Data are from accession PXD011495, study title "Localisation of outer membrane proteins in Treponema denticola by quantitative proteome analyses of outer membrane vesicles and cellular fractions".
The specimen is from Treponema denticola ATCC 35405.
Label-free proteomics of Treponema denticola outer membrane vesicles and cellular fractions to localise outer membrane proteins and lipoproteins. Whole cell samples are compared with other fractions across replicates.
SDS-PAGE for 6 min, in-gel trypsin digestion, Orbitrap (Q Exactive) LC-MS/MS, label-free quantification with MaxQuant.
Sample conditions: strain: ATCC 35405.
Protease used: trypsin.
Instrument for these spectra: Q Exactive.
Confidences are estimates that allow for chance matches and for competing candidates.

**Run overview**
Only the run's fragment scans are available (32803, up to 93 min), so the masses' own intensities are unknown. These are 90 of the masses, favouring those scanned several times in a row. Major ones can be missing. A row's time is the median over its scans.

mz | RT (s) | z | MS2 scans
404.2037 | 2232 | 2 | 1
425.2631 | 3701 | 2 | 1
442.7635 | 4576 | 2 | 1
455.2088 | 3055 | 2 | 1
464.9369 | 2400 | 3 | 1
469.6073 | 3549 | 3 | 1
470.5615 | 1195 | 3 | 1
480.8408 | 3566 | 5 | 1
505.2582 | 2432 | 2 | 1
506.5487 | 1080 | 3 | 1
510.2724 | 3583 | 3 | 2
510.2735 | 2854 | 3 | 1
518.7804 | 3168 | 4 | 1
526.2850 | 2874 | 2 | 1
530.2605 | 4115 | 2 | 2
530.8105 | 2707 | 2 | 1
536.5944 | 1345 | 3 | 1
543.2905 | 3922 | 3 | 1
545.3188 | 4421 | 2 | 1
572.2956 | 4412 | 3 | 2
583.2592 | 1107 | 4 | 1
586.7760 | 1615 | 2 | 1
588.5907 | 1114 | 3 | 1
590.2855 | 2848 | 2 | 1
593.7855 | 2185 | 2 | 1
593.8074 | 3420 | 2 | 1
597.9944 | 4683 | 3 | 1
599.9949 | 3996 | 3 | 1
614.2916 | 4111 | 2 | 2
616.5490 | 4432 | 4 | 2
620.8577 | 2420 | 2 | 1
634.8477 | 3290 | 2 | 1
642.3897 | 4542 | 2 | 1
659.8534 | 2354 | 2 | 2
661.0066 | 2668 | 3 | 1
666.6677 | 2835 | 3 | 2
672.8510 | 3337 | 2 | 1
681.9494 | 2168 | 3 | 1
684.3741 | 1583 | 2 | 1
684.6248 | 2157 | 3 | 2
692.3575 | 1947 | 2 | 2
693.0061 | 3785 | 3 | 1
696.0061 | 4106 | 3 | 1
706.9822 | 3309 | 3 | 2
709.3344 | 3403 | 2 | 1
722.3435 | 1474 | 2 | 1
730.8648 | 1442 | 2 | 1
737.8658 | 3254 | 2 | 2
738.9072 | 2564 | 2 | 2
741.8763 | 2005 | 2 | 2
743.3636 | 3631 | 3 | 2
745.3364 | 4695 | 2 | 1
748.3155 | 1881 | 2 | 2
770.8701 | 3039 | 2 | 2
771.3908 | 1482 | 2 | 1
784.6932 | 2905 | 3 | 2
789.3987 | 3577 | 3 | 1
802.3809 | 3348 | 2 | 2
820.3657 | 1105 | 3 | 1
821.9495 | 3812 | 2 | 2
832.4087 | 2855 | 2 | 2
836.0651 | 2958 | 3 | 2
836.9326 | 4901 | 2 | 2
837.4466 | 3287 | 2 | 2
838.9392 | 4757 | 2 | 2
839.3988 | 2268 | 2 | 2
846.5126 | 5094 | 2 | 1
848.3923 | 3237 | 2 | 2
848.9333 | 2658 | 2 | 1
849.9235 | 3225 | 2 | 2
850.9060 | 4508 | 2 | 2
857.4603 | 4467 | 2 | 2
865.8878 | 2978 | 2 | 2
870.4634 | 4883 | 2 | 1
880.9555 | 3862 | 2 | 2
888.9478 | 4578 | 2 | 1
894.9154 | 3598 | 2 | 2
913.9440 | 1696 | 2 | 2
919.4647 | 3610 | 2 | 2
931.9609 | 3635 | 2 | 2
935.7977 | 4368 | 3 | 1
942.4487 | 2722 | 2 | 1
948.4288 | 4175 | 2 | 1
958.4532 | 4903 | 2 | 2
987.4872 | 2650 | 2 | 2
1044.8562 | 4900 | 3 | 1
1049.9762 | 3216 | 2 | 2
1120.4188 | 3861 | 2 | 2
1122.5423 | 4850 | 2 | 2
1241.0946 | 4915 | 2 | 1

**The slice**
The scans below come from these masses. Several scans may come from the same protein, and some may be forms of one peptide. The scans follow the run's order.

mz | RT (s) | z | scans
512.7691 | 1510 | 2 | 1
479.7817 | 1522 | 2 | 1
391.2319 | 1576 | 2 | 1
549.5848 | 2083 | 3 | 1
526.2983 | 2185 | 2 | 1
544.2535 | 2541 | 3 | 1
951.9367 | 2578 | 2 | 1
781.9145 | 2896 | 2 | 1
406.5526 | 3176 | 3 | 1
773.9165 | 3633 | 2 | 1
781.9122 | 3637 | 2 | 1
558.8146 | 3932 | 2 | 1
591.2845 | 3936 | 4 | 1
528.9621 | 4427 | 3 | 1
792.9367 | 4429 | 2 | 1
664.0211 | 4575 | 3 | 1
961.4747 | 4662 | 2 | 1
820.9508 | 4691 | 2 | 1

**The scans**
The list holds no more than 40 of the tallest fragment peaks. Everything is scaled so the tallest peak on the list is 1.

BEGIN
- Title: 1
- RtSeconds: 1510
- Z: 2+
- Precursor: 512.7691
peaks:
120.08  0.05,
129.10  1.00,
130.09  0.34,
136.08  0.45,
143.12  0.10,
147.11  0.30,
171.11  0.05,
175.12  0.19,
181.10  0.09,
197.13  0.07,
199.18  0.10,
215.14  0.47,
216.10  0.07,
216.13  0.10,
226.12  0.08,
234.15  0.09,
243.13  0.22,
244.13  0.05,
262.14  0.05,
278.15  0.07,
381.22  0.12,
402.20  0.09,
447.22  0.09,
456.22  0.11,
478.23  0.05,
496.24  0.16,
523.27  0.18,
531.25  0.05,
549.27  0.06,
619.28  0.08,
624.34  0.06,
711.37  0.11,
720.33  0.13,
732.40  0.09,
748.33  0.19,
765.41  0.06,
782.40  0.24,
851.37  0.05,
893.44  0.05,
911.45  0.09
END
Putative IDs:
1. LEASKDFSK 0.99
Identified fragments:
| m/z | ion |
|---|---|
| 147.11 | y(1) |
| 234.15 | y(2) |
| 381.22 | y(3) |
| 496.24 | y(4) |
| 624.34 | y(5) |
| 711.37 | y(6) |
| 782.40 | y(7) |
| 911.45 | y(8) |
| 243.13 | b(2) |
| 129.10 | y(1)-H2O |
| 130.09 | y(1)-NH3 |
| 216.13 | y(2)-H2O |
| 478.23 | y(4)-H2O |
| 893.44 | y(8)-H2O |
| 447.22 | y(8)-H2O++ |
| 215.14 | a(2) |
| 244.13 | int KD |
| 402.20 | int ASKD |
| 120.08 | Imm-F |

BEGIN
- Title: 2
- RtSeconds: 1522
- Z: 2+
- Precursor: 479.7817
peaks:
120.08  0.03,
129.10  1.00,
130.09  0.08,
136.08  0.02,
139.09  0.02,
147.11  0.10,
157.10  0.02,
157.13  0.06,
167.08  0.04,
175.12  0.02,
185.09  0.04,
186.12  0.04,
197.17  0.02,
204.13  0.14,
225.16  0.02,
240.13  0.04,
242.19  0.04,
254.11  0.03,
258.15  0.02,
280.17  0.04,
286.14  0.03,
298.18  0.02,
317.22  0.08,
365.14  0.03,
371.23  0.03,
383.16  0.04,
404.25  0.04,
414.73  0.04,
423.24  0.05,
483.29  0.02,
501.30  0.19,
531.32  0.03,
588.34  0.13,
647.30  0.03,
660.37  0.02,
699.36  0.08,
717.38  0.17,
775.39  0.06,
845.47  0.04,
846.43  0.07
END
Putative IDs:
1. LKESPSLGK 0.99
Identified fragments:
| m/z | ion |
|---|---|
| 147.11 | y(1) |
| 204.13 | y(2) |
| 317.22 | y(3) |
| 404.25 | y(4) |
| 501.30 | y(5) |
| 588.34 | y(6) |
| 717.38 | y(7) |
| 845.47 | y(8) |
| 423.24 | y(8)++ |
| 242.19 | b(2) |
| 371.23 | b(3) |
| 129.10 | y(1)-H2O |
| 130.09 | y(1)-NH3 |
| 186.12 | y(2)-H2O |
| 483.29 | y(5)-H2O |
| 699.36 | y(7)-H2O |
| 414.73 | y(8)-NH3++ |
| 225.16 | b(2)-NH3 |
| 157.10 | int SP-CO |
| 167.08 | int SP-H2O |
| 185.09 | int SP |
| 240.13 | int KE-H2O |
| 258.15 | int KE |
| 280.17 | int PSL-H2O |
| 298.18 | int PSL |

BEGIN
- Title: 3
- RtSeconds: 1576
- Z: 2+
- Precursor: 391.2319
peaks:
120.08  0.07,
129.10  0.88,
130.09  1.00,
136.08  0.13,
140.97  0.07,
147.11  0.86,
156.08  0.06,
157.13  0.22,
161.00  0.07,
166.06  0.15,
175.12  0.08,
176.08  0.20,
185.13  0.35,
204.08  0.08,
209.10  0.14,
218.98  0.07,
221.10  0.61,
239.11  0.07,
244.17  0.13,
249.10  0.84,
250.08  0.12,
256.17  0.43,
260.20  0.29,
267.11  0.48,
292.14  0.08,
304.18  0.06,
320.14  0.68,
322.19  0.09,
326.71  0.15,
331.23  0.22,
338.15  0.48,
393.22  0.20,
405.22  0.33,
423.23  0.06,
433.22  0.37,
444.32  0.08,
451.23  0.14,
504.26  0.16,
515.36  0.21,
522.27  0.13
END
Putative IDs:
1. EHAIALK 0.99
Identified fragments:
| m/z | ion |
|---|---|
| 147.11 | y(1) |
| 260.20 | y(2) |
| 331.23 | y(3) |
| 444.32 | y(4) |
| 515.36 | y(5) |
| 326.71 | y(6)++ |
| 267.11 | b(2) |
| 338.15 | b(3) |
| 451.23 | b(4) |
| 522.27 | b(5) |
| 129.10 | y(1)-H2O |
| 130.09 | y(1)-NH3 |
| 249.10 | b(2)-H2O |
| 320.14 | b(3)-H2O |
| 433.22 | b(4)-H2O |
| 504.26 | b(5)-H2O |
| 239.11 | a(2) |
| 423.23 | a(4) |
| 157.13 | int AI-CO |
| 185.13 | int AI |
| 209.10 | int HA |
| 256.17 | int AIA |
| 322.19 | int HAI |
| 393.22 | int HAIA |

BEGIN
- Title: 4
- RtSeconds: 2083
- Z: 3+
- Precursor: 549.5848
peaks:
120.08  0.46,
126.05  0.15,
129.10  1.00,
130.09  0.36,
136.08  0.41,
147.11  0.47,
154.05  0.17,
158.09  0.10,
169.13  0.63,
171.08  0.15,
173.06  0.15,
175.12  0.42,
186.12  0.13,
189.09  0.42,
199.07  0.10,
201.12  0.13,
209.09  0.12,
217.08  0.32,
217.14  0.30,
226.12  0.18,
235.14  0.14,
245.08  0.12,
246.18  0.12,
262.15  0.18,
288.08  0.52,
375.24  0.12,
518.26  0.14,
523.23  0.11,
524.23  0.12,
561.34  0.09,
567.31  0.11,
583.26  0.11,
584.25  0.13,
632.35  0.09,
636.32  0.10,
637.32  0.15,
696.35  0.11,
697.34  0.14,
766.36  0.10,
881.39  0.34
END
Putative IDs:
1. IMNKDM(+15.99)DSESSFVK 0.70
2. IM(+15.99)NKDMDSESSFVK 0.20
Too few site-determining ions to place the modification firmly.
Identified fragments, taking the likeliest candidate:
| m/z | ion |
|---|---|
| 147.11 | y(1) |
| 246.18 | y(2) |
| 567.31 | y(5) |
| 696.35 | y(6) |
| 523.23 | y(9)++ |
| 129.10 | y(1)-H2O |
| 130.09 | y(1)-NH3 |
| 375.24 | y(3)-H2O |
| 766.36 | y(7)-NH3 |
| 881.39 | y(8)-NH3 |
| 217.14 | a(2) |
| 120.08 | Imm-F |

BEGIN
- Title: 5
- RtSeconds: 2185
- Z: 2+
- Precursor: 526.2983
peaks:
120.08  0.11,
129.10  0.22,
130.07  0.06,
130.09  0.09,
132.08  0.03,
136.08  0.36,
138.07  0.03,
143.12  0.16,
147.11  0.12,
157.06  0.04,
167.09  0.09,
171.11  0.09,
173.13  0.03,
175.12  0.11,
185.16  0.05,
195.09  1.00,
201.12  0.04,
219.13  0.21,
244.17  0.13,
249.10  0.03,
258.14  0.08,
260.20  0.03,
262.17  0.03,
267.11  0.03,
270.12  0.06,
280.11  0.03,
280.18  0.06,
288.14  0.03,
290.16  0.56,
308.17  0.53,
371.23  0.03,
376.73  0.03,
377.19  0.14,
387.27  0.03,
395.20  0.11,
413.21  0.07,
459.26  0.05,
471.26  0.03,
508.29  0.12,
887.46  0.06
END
Putative IDs:
1. GLEHLNQLK 0.90
Identified fragments:
| m/z | ion |
|---|---|
| 147.11 | y(1) |
| 260.20 | y(2) |
| 376.73 | y(6)++ |
| 171.11 | b(2) |
| 129.10 | y(1)-H2O |
| 130.09 | y(1)-NH3 |
| 371.23 | y(3)-NH3 |
| 887.46 | b(8)-H2O |
| 143.12 | a(2) |

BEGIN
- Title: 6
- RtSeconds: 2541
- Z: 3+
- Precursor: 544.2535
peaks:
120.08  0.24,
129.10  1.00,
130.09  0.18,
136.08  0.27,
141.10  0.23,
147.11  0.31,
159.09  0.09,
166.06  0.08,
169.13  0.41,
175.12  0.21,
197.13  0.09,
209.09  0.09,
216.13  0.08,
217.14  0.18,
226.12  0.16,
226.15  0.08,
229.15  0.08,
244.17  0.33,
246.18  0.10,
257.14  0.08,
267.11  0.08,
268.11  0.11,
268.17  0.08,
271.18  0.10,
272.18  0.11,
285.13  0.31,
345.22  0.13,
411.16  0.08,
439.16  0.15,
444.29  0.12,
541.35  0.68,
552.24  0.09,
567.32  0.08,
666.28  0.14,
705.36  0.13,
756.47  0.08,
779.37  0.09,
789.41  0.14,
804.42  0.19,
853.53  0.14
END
Putative IDs:
1. IMNKDMDSESSFVK 0.90
Identified fragments:
| m/z | ion |
|---|---|
| 147.11 | y(1) |
| 246.18 | y(2) |
| 197.13 | y(3)++ |
| 567.32 | y(5) |
| 129.10 | y(1)-H2O |
| 130.09 | y(1)-NH3 |
| 229.15 | y(2)-NH3 |
| 217.14 | a(2) |
| 120.08 | Imm-F |

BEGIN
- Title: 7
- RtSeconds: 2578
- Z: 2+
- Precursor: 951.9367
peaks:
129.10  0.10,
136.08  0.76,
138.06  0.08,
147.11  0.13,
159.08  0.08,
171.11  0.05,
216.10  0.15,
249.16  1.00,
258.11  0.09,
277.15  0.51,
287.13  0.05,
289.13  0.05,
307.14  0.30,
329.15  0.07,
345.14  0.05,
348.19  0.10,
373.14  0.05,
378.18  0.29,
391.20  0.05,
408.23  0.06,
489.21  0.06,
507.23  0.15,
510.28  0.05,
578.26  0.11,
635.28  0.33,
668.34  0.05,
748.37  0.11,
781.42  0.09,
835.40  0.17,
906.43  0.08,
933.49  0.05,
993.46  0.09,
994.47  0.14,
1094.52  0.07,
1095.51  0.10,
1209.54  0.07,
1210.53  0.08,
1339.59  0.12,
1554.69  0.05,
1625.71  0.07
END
Putative IDs:
1. YIASQEDTSASLGAEAC(+57.02)K isolated at M+2 0.99
Identified fragments:
| m/z | ion |
|---|---|
| 147.11 | y(1) |
| 307.14 | y(2) |
| 378.18 | y(3) |
| 507.23 | y(4) |
| 578.26 | y(5) |
| 635.28 | y(6) |
| 748.37 | y(7) |
| 835.40 | y(8) |
| 906.43 | y(9) |
| 993.46 | y(10) |
| 1094.52 | y(11) |
| 1209.54 | y(12) |
| 277.15 | b(2) |
| 348.19 | b(3) |
| 129.10 | y(1)-H2O |
| 289.13 | y(2)-H2O |
| 489.21 | y(4)-H2O |
| 249.16 | a(2) |
| 159.08 | int AS |
| 171.11 | int LG |
| 216.10 | int SQ |
| 258.11 | int QE |
| 287.13 | int ASQ |
| 329.15 | int GAEA |
| 345.14 | int SQE |
| 373.14 | int QED |
| 136.08 | Imm-Y |
| 994.47 | y(10) isotope |
| 1095.51 | y(11) isotope |

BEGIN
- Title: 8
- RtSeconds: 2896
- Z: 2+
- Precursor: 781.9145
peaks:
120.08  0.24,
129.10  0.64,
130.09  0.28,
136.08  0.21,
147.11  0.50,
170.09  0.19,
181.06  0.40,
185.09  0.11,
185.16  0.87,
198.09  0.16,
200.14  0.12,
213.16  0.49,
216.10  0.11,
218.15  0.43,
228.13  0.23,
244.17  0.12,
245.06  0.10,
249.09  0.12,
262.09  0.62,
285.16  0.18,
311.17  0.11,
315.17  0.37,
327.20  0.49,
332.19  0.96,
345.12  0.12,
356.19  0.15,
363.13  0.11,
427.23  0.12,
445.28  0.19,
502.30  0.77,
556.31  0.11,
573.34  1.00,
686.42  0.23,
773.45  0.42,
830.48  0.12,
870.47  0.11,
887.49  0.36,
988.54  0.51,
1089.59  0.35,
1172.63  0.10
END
Putative IDs:
1. VLNM(+15.99)TTNSIAGINAK 0.99
Identified fragments:
| m/z | ion |
|---|---|
| 147.11 | y(1) |
| 218.15 | y(2) |
| 332.19 | y(3) |
| 445.28 | y(4) |
| 502.30 | y(5) |
| 573.34 | y(6) |
| 686.42 | y(7) |
| 773.45 | y(8) |
| 887.49 | y(9) |
| 988.54 | y(10) |
| 1089.59 | y(11) |
| 213.16 | b(2) |
| 327.20 | b(3) |
| 129.10 | y(1)-H2O |
| 130.09 | y(1)-NH3 |
| 200.14 | y(2)-H2O |
| 315.17 | y(3)-NH3 |
| 556.31 | y(6)-NH3 |
| 870.47 | y(9)-NH3 |
| 1172.63 | y(12)-CH4SO |
| 185.16 | a(2) |
| 198.09 | int TN-H2O |
| 216.10 | int TN |
| 228.13 | int LN |
| 249.09 | int M(+15.99)T |
| 262.09 | int NM(+15.99) |
| 285.16 | int GIN |
| 345.12 | int NM(+15.99)T-H2O |
| 356.19 | int AGIN |
| 363.13 | int NM(+15.99)T |

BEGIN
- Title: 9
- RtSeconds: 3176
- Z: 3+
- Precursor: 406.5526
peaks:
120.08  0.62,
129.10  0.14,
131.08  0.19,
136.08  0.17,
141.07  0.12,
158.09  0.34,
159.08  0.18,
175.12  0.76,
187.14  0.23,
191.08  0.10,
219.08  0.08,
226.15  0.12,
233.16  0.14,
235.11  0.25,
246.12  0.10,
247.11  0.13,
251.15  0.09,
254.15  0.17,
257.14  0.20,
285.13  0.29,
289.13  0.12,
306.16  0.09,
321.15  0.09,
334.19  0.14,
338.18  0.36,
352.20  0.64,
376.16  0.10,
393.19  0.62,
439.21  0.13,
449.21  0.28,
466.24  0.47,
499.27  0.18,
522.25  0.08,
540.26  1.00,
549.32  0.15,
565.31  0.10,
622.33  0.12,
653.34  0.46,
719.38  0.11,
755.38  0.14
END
Putative IDs:
1. TIHFPGVQYR 0.99
Identified fragments:
| m/z | ion |
|---|---|
| 175.12 | y(1) |
| 338.18 | y(2) |
| 466.24 | y(3) |
| 565.31 | y(4) |
| 622.33 | y(5) |
| 719.38 | y(6) |
| 352.20 | b(3) |
| 499.27 | b(4) |
| 653.34 | b(6) |
| 158.09 | y(1)-NH3 |
| 321.15 | y(2)-NH3 |
| 449.21 | y(3)-NH3 |
| 334.19 | b(3)-H2O |
| 187.14 | a(2) |
| 251.15 | int IH |
| 254.15 | int PGV |
| 257.14 | int HF-CO |
| 285.13 | int HF |
| 439.21 | int HFPG |
| 120.08 | Imm-F |
| 136.08 | Imm-Y |

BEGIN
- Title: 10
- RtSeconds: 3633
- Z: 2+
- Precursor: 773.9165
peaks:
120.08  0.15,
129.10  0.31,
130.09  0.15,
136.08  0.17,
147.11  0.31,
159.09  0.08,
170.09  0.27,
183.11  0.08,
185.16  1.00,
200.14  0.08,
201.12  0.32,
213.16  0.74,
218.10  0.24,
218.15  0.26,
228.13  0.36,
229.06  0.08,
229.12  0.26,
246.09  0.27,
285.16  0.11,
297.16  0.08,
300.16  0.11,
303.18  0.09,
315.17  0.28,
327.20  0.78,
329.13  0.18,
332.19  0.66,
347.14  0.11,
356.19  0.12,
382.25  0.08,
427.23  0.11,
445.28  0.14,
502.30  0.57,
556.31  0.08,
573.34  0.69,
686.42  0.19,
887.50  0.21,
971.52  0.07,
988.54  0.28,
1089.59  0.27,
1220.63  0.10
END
Compared with scan 8, the neutral mass is about 16.00 Da lighter. The peaks in common include that scan's y(3), y(4), y(5), y(6), y(7), y(9), y(10) and y(11).
Putative IDs:
1. VLNMTTNSIAGINAK 0.99
Identified fragments:
| m/z | ion |
|---|---|
| 147.11 | y(1) |
| 218.15 | y(2) |
| 332.19 | y(3) |
| 445.28 | y(4) |
| 502.30 | y(5) |
| 573.34 | y(6) |
| 686.42 | y(7) |
| 887.50 | y(9) |
| 988.54 | y(10) |
| 1089.59 | y(11) |
| 1220.63 | y(12) |
| 213.16 | b(2) |
| 327.20 | b(3) |
| 129.10 | y(1)-H2O |
| 130.09 | y(1)-NH3 |
| 200.14 | y(2)-H2O |
| 201.12 | y(2)-NH3 |
| 315.17 | y(3)-NH3 |
| 556.31 | y(6)-NH3 |
| 971.52 | y(10)-NH3 |
| 185.16 | a(2) |
| 218.10 | int NM-CO |
| 228.13 | int LN |
| 246.09 | int NM |
| 285.16 | int GIN |
| 329.13 | int NMT-H2O |
| 347.14 | int NMT |
| 356.19 | int AGIN |

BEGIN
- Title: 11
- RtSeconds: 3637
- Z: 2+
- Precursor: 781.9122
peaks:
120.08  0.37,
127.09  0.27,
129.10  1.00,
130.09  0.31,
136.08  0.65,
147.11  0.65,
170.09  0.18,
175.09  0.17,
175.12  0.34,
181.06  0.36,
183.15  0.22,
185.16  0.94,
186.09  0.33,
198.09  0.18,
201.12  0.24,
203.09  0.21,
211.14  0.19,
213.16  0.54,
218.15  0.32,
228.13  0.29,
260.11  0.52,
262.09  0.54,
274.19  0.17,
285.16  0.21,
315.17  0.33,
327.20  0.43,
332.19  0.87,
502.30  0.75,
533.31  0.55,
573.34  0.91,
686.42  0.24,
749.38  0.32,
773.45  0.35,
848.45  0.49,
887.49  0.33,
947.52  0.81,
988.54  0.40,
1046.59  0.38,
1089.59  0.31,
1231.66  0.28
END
Same precursor as scan 8, but 12 min later. The peaks in common include scan 8's y(3), y(5), y(6), y(7), y(8), y(9), y(10) and y(11).
Putative IDs:
1. VLNM(+15.99)TTNSIAGINAK 0.99
Identified fragments:
| m/z | ion |
|---|---|
| 147.11 | y(1) |
| 218.15 | y(2) |
| 332.19 | y(3) |
| 502.30 | y(5) |
| 573.34 | y(6) |
| 686.42 | y(7) |
| 773.45 | y(8) |
| 887.49 | y(9) |
| 988.54 | y(10) |
| 1089.59 | y(11) |
| 213.16 | b(2) |
| 327.20 | b(3) |
| 129.10 | y(1)-H2O |
| 130.09 | y(1)-NH3 |
| 201.12 | y(2)-NH3 |
| 315.17 | y(3)-NH3 |
| 185.16 | a(2) |
| 186.09 | int NA |
| 228.13 | int LN |
| 262.09 | int NM(+15.99) |
| 285.16 | int GIN |

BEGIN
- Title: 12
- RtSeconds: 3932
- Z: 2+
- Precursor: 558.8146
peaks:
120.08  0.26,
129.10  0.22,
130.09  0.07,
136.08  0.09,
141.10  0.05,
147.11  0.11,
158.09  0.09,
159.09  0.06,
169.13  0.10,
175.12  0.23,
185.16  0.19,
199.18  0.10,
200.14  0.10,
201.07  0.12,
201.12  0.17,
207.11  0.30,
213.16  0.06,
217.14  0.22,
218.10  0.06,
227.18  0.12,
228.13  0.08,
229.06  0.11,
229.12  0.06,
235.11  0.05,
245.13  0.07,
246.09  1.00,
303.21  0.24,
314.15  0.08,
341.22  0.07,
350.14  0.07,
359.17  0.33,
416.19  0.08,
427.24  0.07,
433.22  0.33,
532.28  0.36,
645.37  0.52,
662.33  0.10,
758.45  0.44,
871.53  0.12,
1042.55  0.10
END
Putative IDs:
1. MNILLVGSGGR 0.99
Identified fragments:
| m/z | ion |
|---|---|
| 175.12 | y(1) |
| 433.22 | y(5) |
| 532.28 | y(6) |
| 645.37 | y(7) |
| 758.45 | y(8) |
| 871.53 | y(9) |
| 246.09 | b(2) |
| 359.17 | b(3) |
| 158.09 | y(1)-NH3 |
| 416.19 | y(5)-NH3 |
| 229.06 | b(2)-NH3 |
| 218.10 | a(2) |
| 185.16 | int LV-CO |
| 199.18 | int IL-CO |
| 200.14 | int NI-CO |
| 213.16 | int LV |
| 227.18 | int IL |
| 228.13 | int NI |
| 341.22 | int NIL |

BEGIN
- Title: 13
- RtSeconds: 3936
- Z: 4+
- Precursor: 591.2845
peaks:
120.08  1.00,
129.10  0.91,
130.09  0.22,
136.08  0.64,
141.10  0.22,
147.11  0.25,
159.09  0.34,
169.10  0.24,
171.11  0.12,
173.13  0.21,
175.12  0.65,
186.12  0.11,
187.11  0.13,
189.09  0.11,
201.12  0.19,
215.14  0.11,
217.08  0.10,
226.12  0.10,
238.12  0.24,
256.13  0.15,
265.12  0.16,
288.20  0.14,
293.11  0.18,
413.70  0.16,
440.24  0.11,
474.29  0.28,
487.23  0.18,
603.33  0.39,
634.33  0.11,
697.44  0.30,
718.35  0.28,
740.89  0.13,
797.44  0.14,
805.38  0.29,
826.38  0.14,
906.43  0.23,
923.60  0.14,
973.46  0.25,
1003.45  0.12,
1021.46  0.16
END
Putative IDs:
1. KIMHNSDFPASLDTSDEWIR 0.99
Identified fragments:
| m/z | ion |
|---|---|
| 175.12 | y(1) |
| 288.20 | y(2) |
| 474.29 | y(3) |
| 603.33 | y(4) |
| 718.35 | y(5) |
| 805.38 | y(6) |
| 906.43 | y(7) |
| 1021.46 | y(8) |
| 826.38 | b(7) |
| 413.70 | b(7)++ |
| 973.46 | b(8) |
| 487.23 | b(8)++ |
| 1003.45 | y(8)-H2O |
| 141.10 | int PA-CO |
| 169.10 | int PA |
| 173.13 | int SL-CO |
| 189.09 | int TS |
| 201.12 | int SL |
| 217.08 | int DT |
| 238.12 | int PAS-H2O |
| 256.13 | int PAS |
| 120.08 | Imm-F |
| 159.09 | Imm-W |

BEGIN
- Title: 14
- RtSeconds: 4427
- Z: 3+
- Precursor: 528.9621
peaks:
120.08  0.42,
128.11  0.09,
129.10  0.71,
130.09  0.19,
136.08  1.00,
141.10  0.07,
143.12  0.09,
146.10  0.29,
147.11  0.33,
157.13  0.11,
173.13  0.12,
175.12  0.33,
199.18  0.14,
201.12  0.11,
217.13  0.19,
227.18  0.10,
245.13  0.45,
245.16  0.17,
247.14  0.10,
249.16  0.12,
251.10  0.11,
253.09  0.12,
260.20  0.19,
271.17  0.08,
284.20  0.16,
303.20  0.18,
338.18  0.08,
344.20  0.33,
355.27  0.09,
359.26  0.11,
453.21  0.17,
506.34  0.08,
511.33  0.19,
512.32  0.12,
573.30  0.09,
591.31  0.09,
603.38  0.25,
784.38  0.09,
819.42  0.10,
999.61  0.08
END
Putative IDs:
1. KYIEGLDYPFVIK 0.99
Identified fragments:
| m/z | ion |
|---|---|
| 147.11 | y(1) |
| 260.20 | y(2) |
| 359.26 | y(3) |
| 506.34 | y(4) |
| 603.38 | y(5) |
| 591.31 | b(5) |
| 819.42 | b(7) |
| 129.10 | y(1)-H2O |
| 130.09 | y(1)-NH3 |
| 573.30 | b(5)-H2O |
| 344.20 | int PFV |
| 120.08 | Imm-F |
| 136.08 | Imm-Y |

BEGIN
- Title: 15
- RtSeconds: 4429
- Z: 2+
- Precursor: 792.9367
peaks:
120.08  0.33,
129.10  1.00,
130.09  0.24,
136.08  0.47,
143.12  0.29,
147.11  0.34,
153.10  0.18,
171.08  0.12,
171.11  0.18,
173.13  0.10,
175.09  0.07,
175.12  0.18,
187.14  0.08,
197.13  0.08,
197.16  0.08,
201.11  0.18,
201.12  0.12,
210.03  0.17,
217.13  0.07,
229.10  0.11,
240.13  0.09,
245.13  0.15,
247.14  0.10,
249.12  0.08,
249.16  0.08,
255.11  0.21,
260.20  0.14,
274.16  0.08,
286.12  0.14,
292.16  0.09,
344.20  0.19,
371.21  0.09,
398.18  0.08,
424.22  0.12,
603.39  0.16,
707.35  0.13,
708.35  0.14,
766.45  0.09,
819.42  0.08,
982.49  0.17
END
The same neutral mass as scan 14, at another charge and at about the same time. Shared peaks include that scan's b(7), y(1), y(2) and y(5).
Putative IDs:
1. KYIEGLDYPFVIK 0.90
Identified fragments:
| m/z | ion |
|---|---|
| 147.11 | y(1) |
| 260.20 | y(2) |
| 603.39 | y(5) |
| 766.45 | y(6) |
| 292.16 | b(2) |
| 819.42 | b(7) |
| 982.49 | b(8) |
| 129.10 | y(1)-H2O |
| 130.09 | y(1)-NH3 |
| 274.16 | b(2)-H2O |
| 344.20 | int PFV |
| 120.08 | Imm-F |
| 136.08 | Imm-Y |

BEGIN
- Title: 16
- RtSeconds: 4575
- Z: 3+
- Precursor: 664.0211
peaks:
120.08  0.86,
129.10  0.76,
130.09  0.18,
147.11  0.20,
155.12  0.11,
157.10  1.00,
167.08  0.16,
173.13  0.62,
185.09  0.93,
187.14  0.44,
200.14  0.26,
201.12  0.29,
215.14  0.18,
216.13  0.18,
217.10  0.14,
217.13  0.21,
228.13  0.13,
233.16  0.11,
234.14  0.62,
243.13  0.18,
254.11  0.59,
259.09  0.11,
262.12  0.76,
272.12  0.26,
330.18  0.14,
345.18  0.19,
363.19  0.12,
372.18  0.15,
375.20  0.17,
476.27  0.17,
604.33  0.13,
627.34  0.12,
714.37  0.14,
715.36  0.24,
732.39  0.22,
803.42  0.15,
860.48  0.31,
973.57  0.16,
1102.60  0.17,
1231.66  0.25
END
Putative IDs:
1. SPSIFNIEEIKQQLESK 0.99
Identified fragments:
| m/z | ion |
|---|---|
| 147.11 | y(1) |
| 234.14 | y(2) |
| 363.19 | y(3) |
| 476.27 | y(4) |
| 604.33 | y(5) |
| 732.39 | y(6) |
| 860.48 | y(7) |
| 973.57 | y(8) |
| 1102.60 | y(9) |
| 1231.66 | y(10) |
| 185.09 | b(2) |
| 272.12 | b(3) |
| 129.10 | y(1)-H2O |
| 130.09 | y(1)-NH3 |
| 216.13 | y(2)-H2O |
| 345.18 | y(3)-H2O |
| 714.37 | y(6)-H2O |
| 715.36 | y(6)-NH3 |
| 167.08 | b(2)-H2O |
| 254.11 | b(3)-H2O |
| 157.10 | a(2) |
| 173.13 | int SI-CO |
| 200.14 | int NI-CO |
| 201.12 | int SI |
| 215.14 | int IE-CO |
| 228.13 | int NI |
| 243.13 | int IE |
| 259.09 | int EE |
| 262.12 | int FN |
| 372.18 | int IEE |
| 375.20 | int IFN |
| 120.08 | Imm-F |

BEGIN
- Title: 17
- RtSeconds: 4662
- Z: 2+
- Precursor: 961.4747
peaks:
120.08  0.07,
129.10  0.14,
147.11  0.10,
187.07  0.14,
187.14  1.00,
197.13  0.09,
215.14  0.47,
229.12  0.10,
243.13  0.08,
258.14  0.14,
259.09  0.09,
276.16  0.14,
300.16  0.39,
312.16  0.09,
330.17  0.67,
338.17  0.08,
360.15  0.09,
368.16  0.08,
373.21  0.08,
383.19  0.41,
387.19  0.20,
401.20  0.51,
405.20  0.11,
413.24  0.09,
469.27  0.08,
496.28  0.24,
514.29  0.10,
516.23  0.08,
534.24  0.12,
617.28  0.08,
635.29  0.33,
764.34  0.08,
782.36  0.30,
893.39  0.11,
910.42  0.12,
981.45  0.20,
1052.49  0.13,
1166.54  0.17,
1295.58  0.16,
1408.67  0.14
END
Putative IDs:
1. TIDALLENAAQFTEEEK 0.99
Identified fragments:
| m/z | ion |
|---|---|
| 147.11 | y(1) |
| 276.16 | y(2) |
| 405.20 | y(3) |
| 534.24 | y(4) |
| 635.29 | y(5) |
| 782.36 | y(6) |
| 910.42 | y(7) |
| 981.45 | y(8) |
| 1052.49 | y(9) |
| 1166.54 | y(10) |
| 1295.58 | y(11) |
| 1408.67 | y(12) |
| 215.14 | b(2) |
| 330.17 | b(3) |
| 401.20 | b(4) |
| 514.29 | b(5) |
| 129.10 | y(1)-H2O |
| 258.14 | y(2)-H2O |
| 387.19 | y(3)-H2O |
| 516.23 | y(4)-H2O |
| 617.28 | y(5)-H2O |
| 764.34 | y(6)-H2O |
| 893.39 | y(7)-NH3 |
| 197.13 | b(2)-H2O |
| 312.16 | b(3)-H2O |
| 383.19 | b(4)-H2O |
| 496.28 | b(5)-H2O |
| 187.14 | a(2) |
| 373.21 | a(4) |
| 187.07 | int DA |
| 229.12 | int ID |
| 243.13 | int LE |
| 259.09 | int EE |
| 300.16 | int IDA |
| 413.24 | int IDAL |
| 120.08 | Imm-F |

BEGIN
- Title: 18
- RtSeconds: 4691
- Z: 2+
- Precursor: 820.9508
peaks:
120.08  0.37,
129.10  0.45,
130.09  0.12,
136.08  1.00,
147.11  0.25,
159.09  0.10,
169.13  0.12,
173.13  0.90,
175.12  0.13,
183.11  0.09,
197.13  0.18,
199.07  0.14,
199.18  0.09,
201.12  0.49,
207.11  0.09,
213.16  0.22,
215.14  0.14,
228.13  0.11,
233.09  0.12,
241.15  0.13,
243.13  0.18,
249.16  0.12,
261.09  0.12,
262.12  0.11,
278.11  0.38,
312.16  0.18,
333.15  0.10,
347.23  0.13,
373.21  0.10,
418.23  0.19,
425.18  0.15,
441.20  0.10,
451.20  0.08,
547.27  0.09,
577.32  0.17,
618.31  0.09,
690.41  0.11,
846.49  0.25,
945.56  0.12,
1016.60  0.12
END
Putative IDs:
1. TVYNFAVGVITETVK 0.99
Identified fragments:
| m/z | ion |
|---|---|
| 147.11 | y(1) |
| 347.23 | y(3) |
| 577.32 | y(5) |
| 690.41 | y(6) |
| 846.49 | y(8) |
| 945.56 | y(9) |
| 1016.60 | y(10) |
| 201.12 | b(2) |
| 129.10 | y(1)-H2O |
| 130.09 | y(1)-NH3 |
| 183.11 | b(2)-H2O |
| 173.13 | a(2) |
| 197.13 | int IT-H2O |
| 213.16 | int VI |
| 215.14 | int IT |
| 228.13 | int AVG |
| 262.12 | int NF |
| 278.11 | int YN |
| 333.15 | int NFA |
| 425.18 | int YNF |
| 120.08 | Imm-F |
| 136.08 | Imm-Y |

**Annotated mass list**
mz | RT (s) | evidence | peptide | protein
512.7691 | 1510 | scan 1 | LEASKDFSK | purD
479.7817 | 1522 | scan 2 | LKESPSLGK | purD
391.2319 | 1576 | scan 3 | EHAIALK | purD
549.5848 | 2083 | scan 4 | IMNKDM(+15.99)DSESSFVK (site uncertain) | Lipoprotein (Q73KQ3)
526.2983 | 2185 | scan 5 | GLEHLNQLK | purD
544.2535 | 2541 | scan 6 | IMNKDMDSESSFVK | Lipoprotein (Q73KQ3)
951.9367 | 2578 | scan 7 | YIASQEDTSASLGAEAC(+57.02)K isolated at M+2 | fabH
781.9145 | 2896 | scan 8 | VLNM(+15.99)TTNSIAGINAK | Lipoprotein (Q73KQ3)
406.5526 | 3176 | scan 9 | TIHFPGVQYR | purD
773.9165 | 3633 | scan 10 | VLNMTTNSIAGINAK | Lipoprotein (Q73KQ3)
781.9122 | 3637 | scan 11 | VLNM(+15.99)TTNSIAGINAK | Lipoprotein (Q73KQ3)
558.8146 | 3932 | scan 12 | MNILLVGSGGR | purD
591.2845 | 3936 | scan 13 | KIMHNSDFPASLDTSDEWIR | fabH
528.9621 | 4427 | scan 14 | KYIEGLDYPFVIK | purD
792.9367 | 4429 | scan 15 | KYIEGLDYPFVIK | purD
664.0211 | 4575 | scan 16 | SPSIFNIEEIKQQLESK | Lipoprotein (Q73KQ3)
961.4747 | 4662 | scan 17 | TIDALLENAAQFTEEEK | Lipoprotein (Q73KQ3)
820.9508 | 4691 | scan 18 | TVYNFAVGVITETVK | fabH

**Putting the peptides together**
- Scans 1, 2, 3, 5, 9, 12, 14 and 15: 7 peptides of Phosphoribosylamine--glycine ligase (purD, Q73N88). These scans cover residues 1-27, 105-113, 137-149, 413-422 and 429-437 of its 437 residues.
- Scans 4, 6, 8, 10, 11, 16 and 17: 4 peptides of Lipoprotein (TDE_2164, Q73KQ3). These scans cover residues 45-61, 64-80, 84-98 and 101-114 of its 235 residues.
- Scans 7, 13 and 18: 3 peptides of Beta-ketoacyl-[acyl-carrier-protein] synthase III (fabH, Q73Q42). These scans cover residues 15-34, 43-60 and 205-219 of its 311 residues.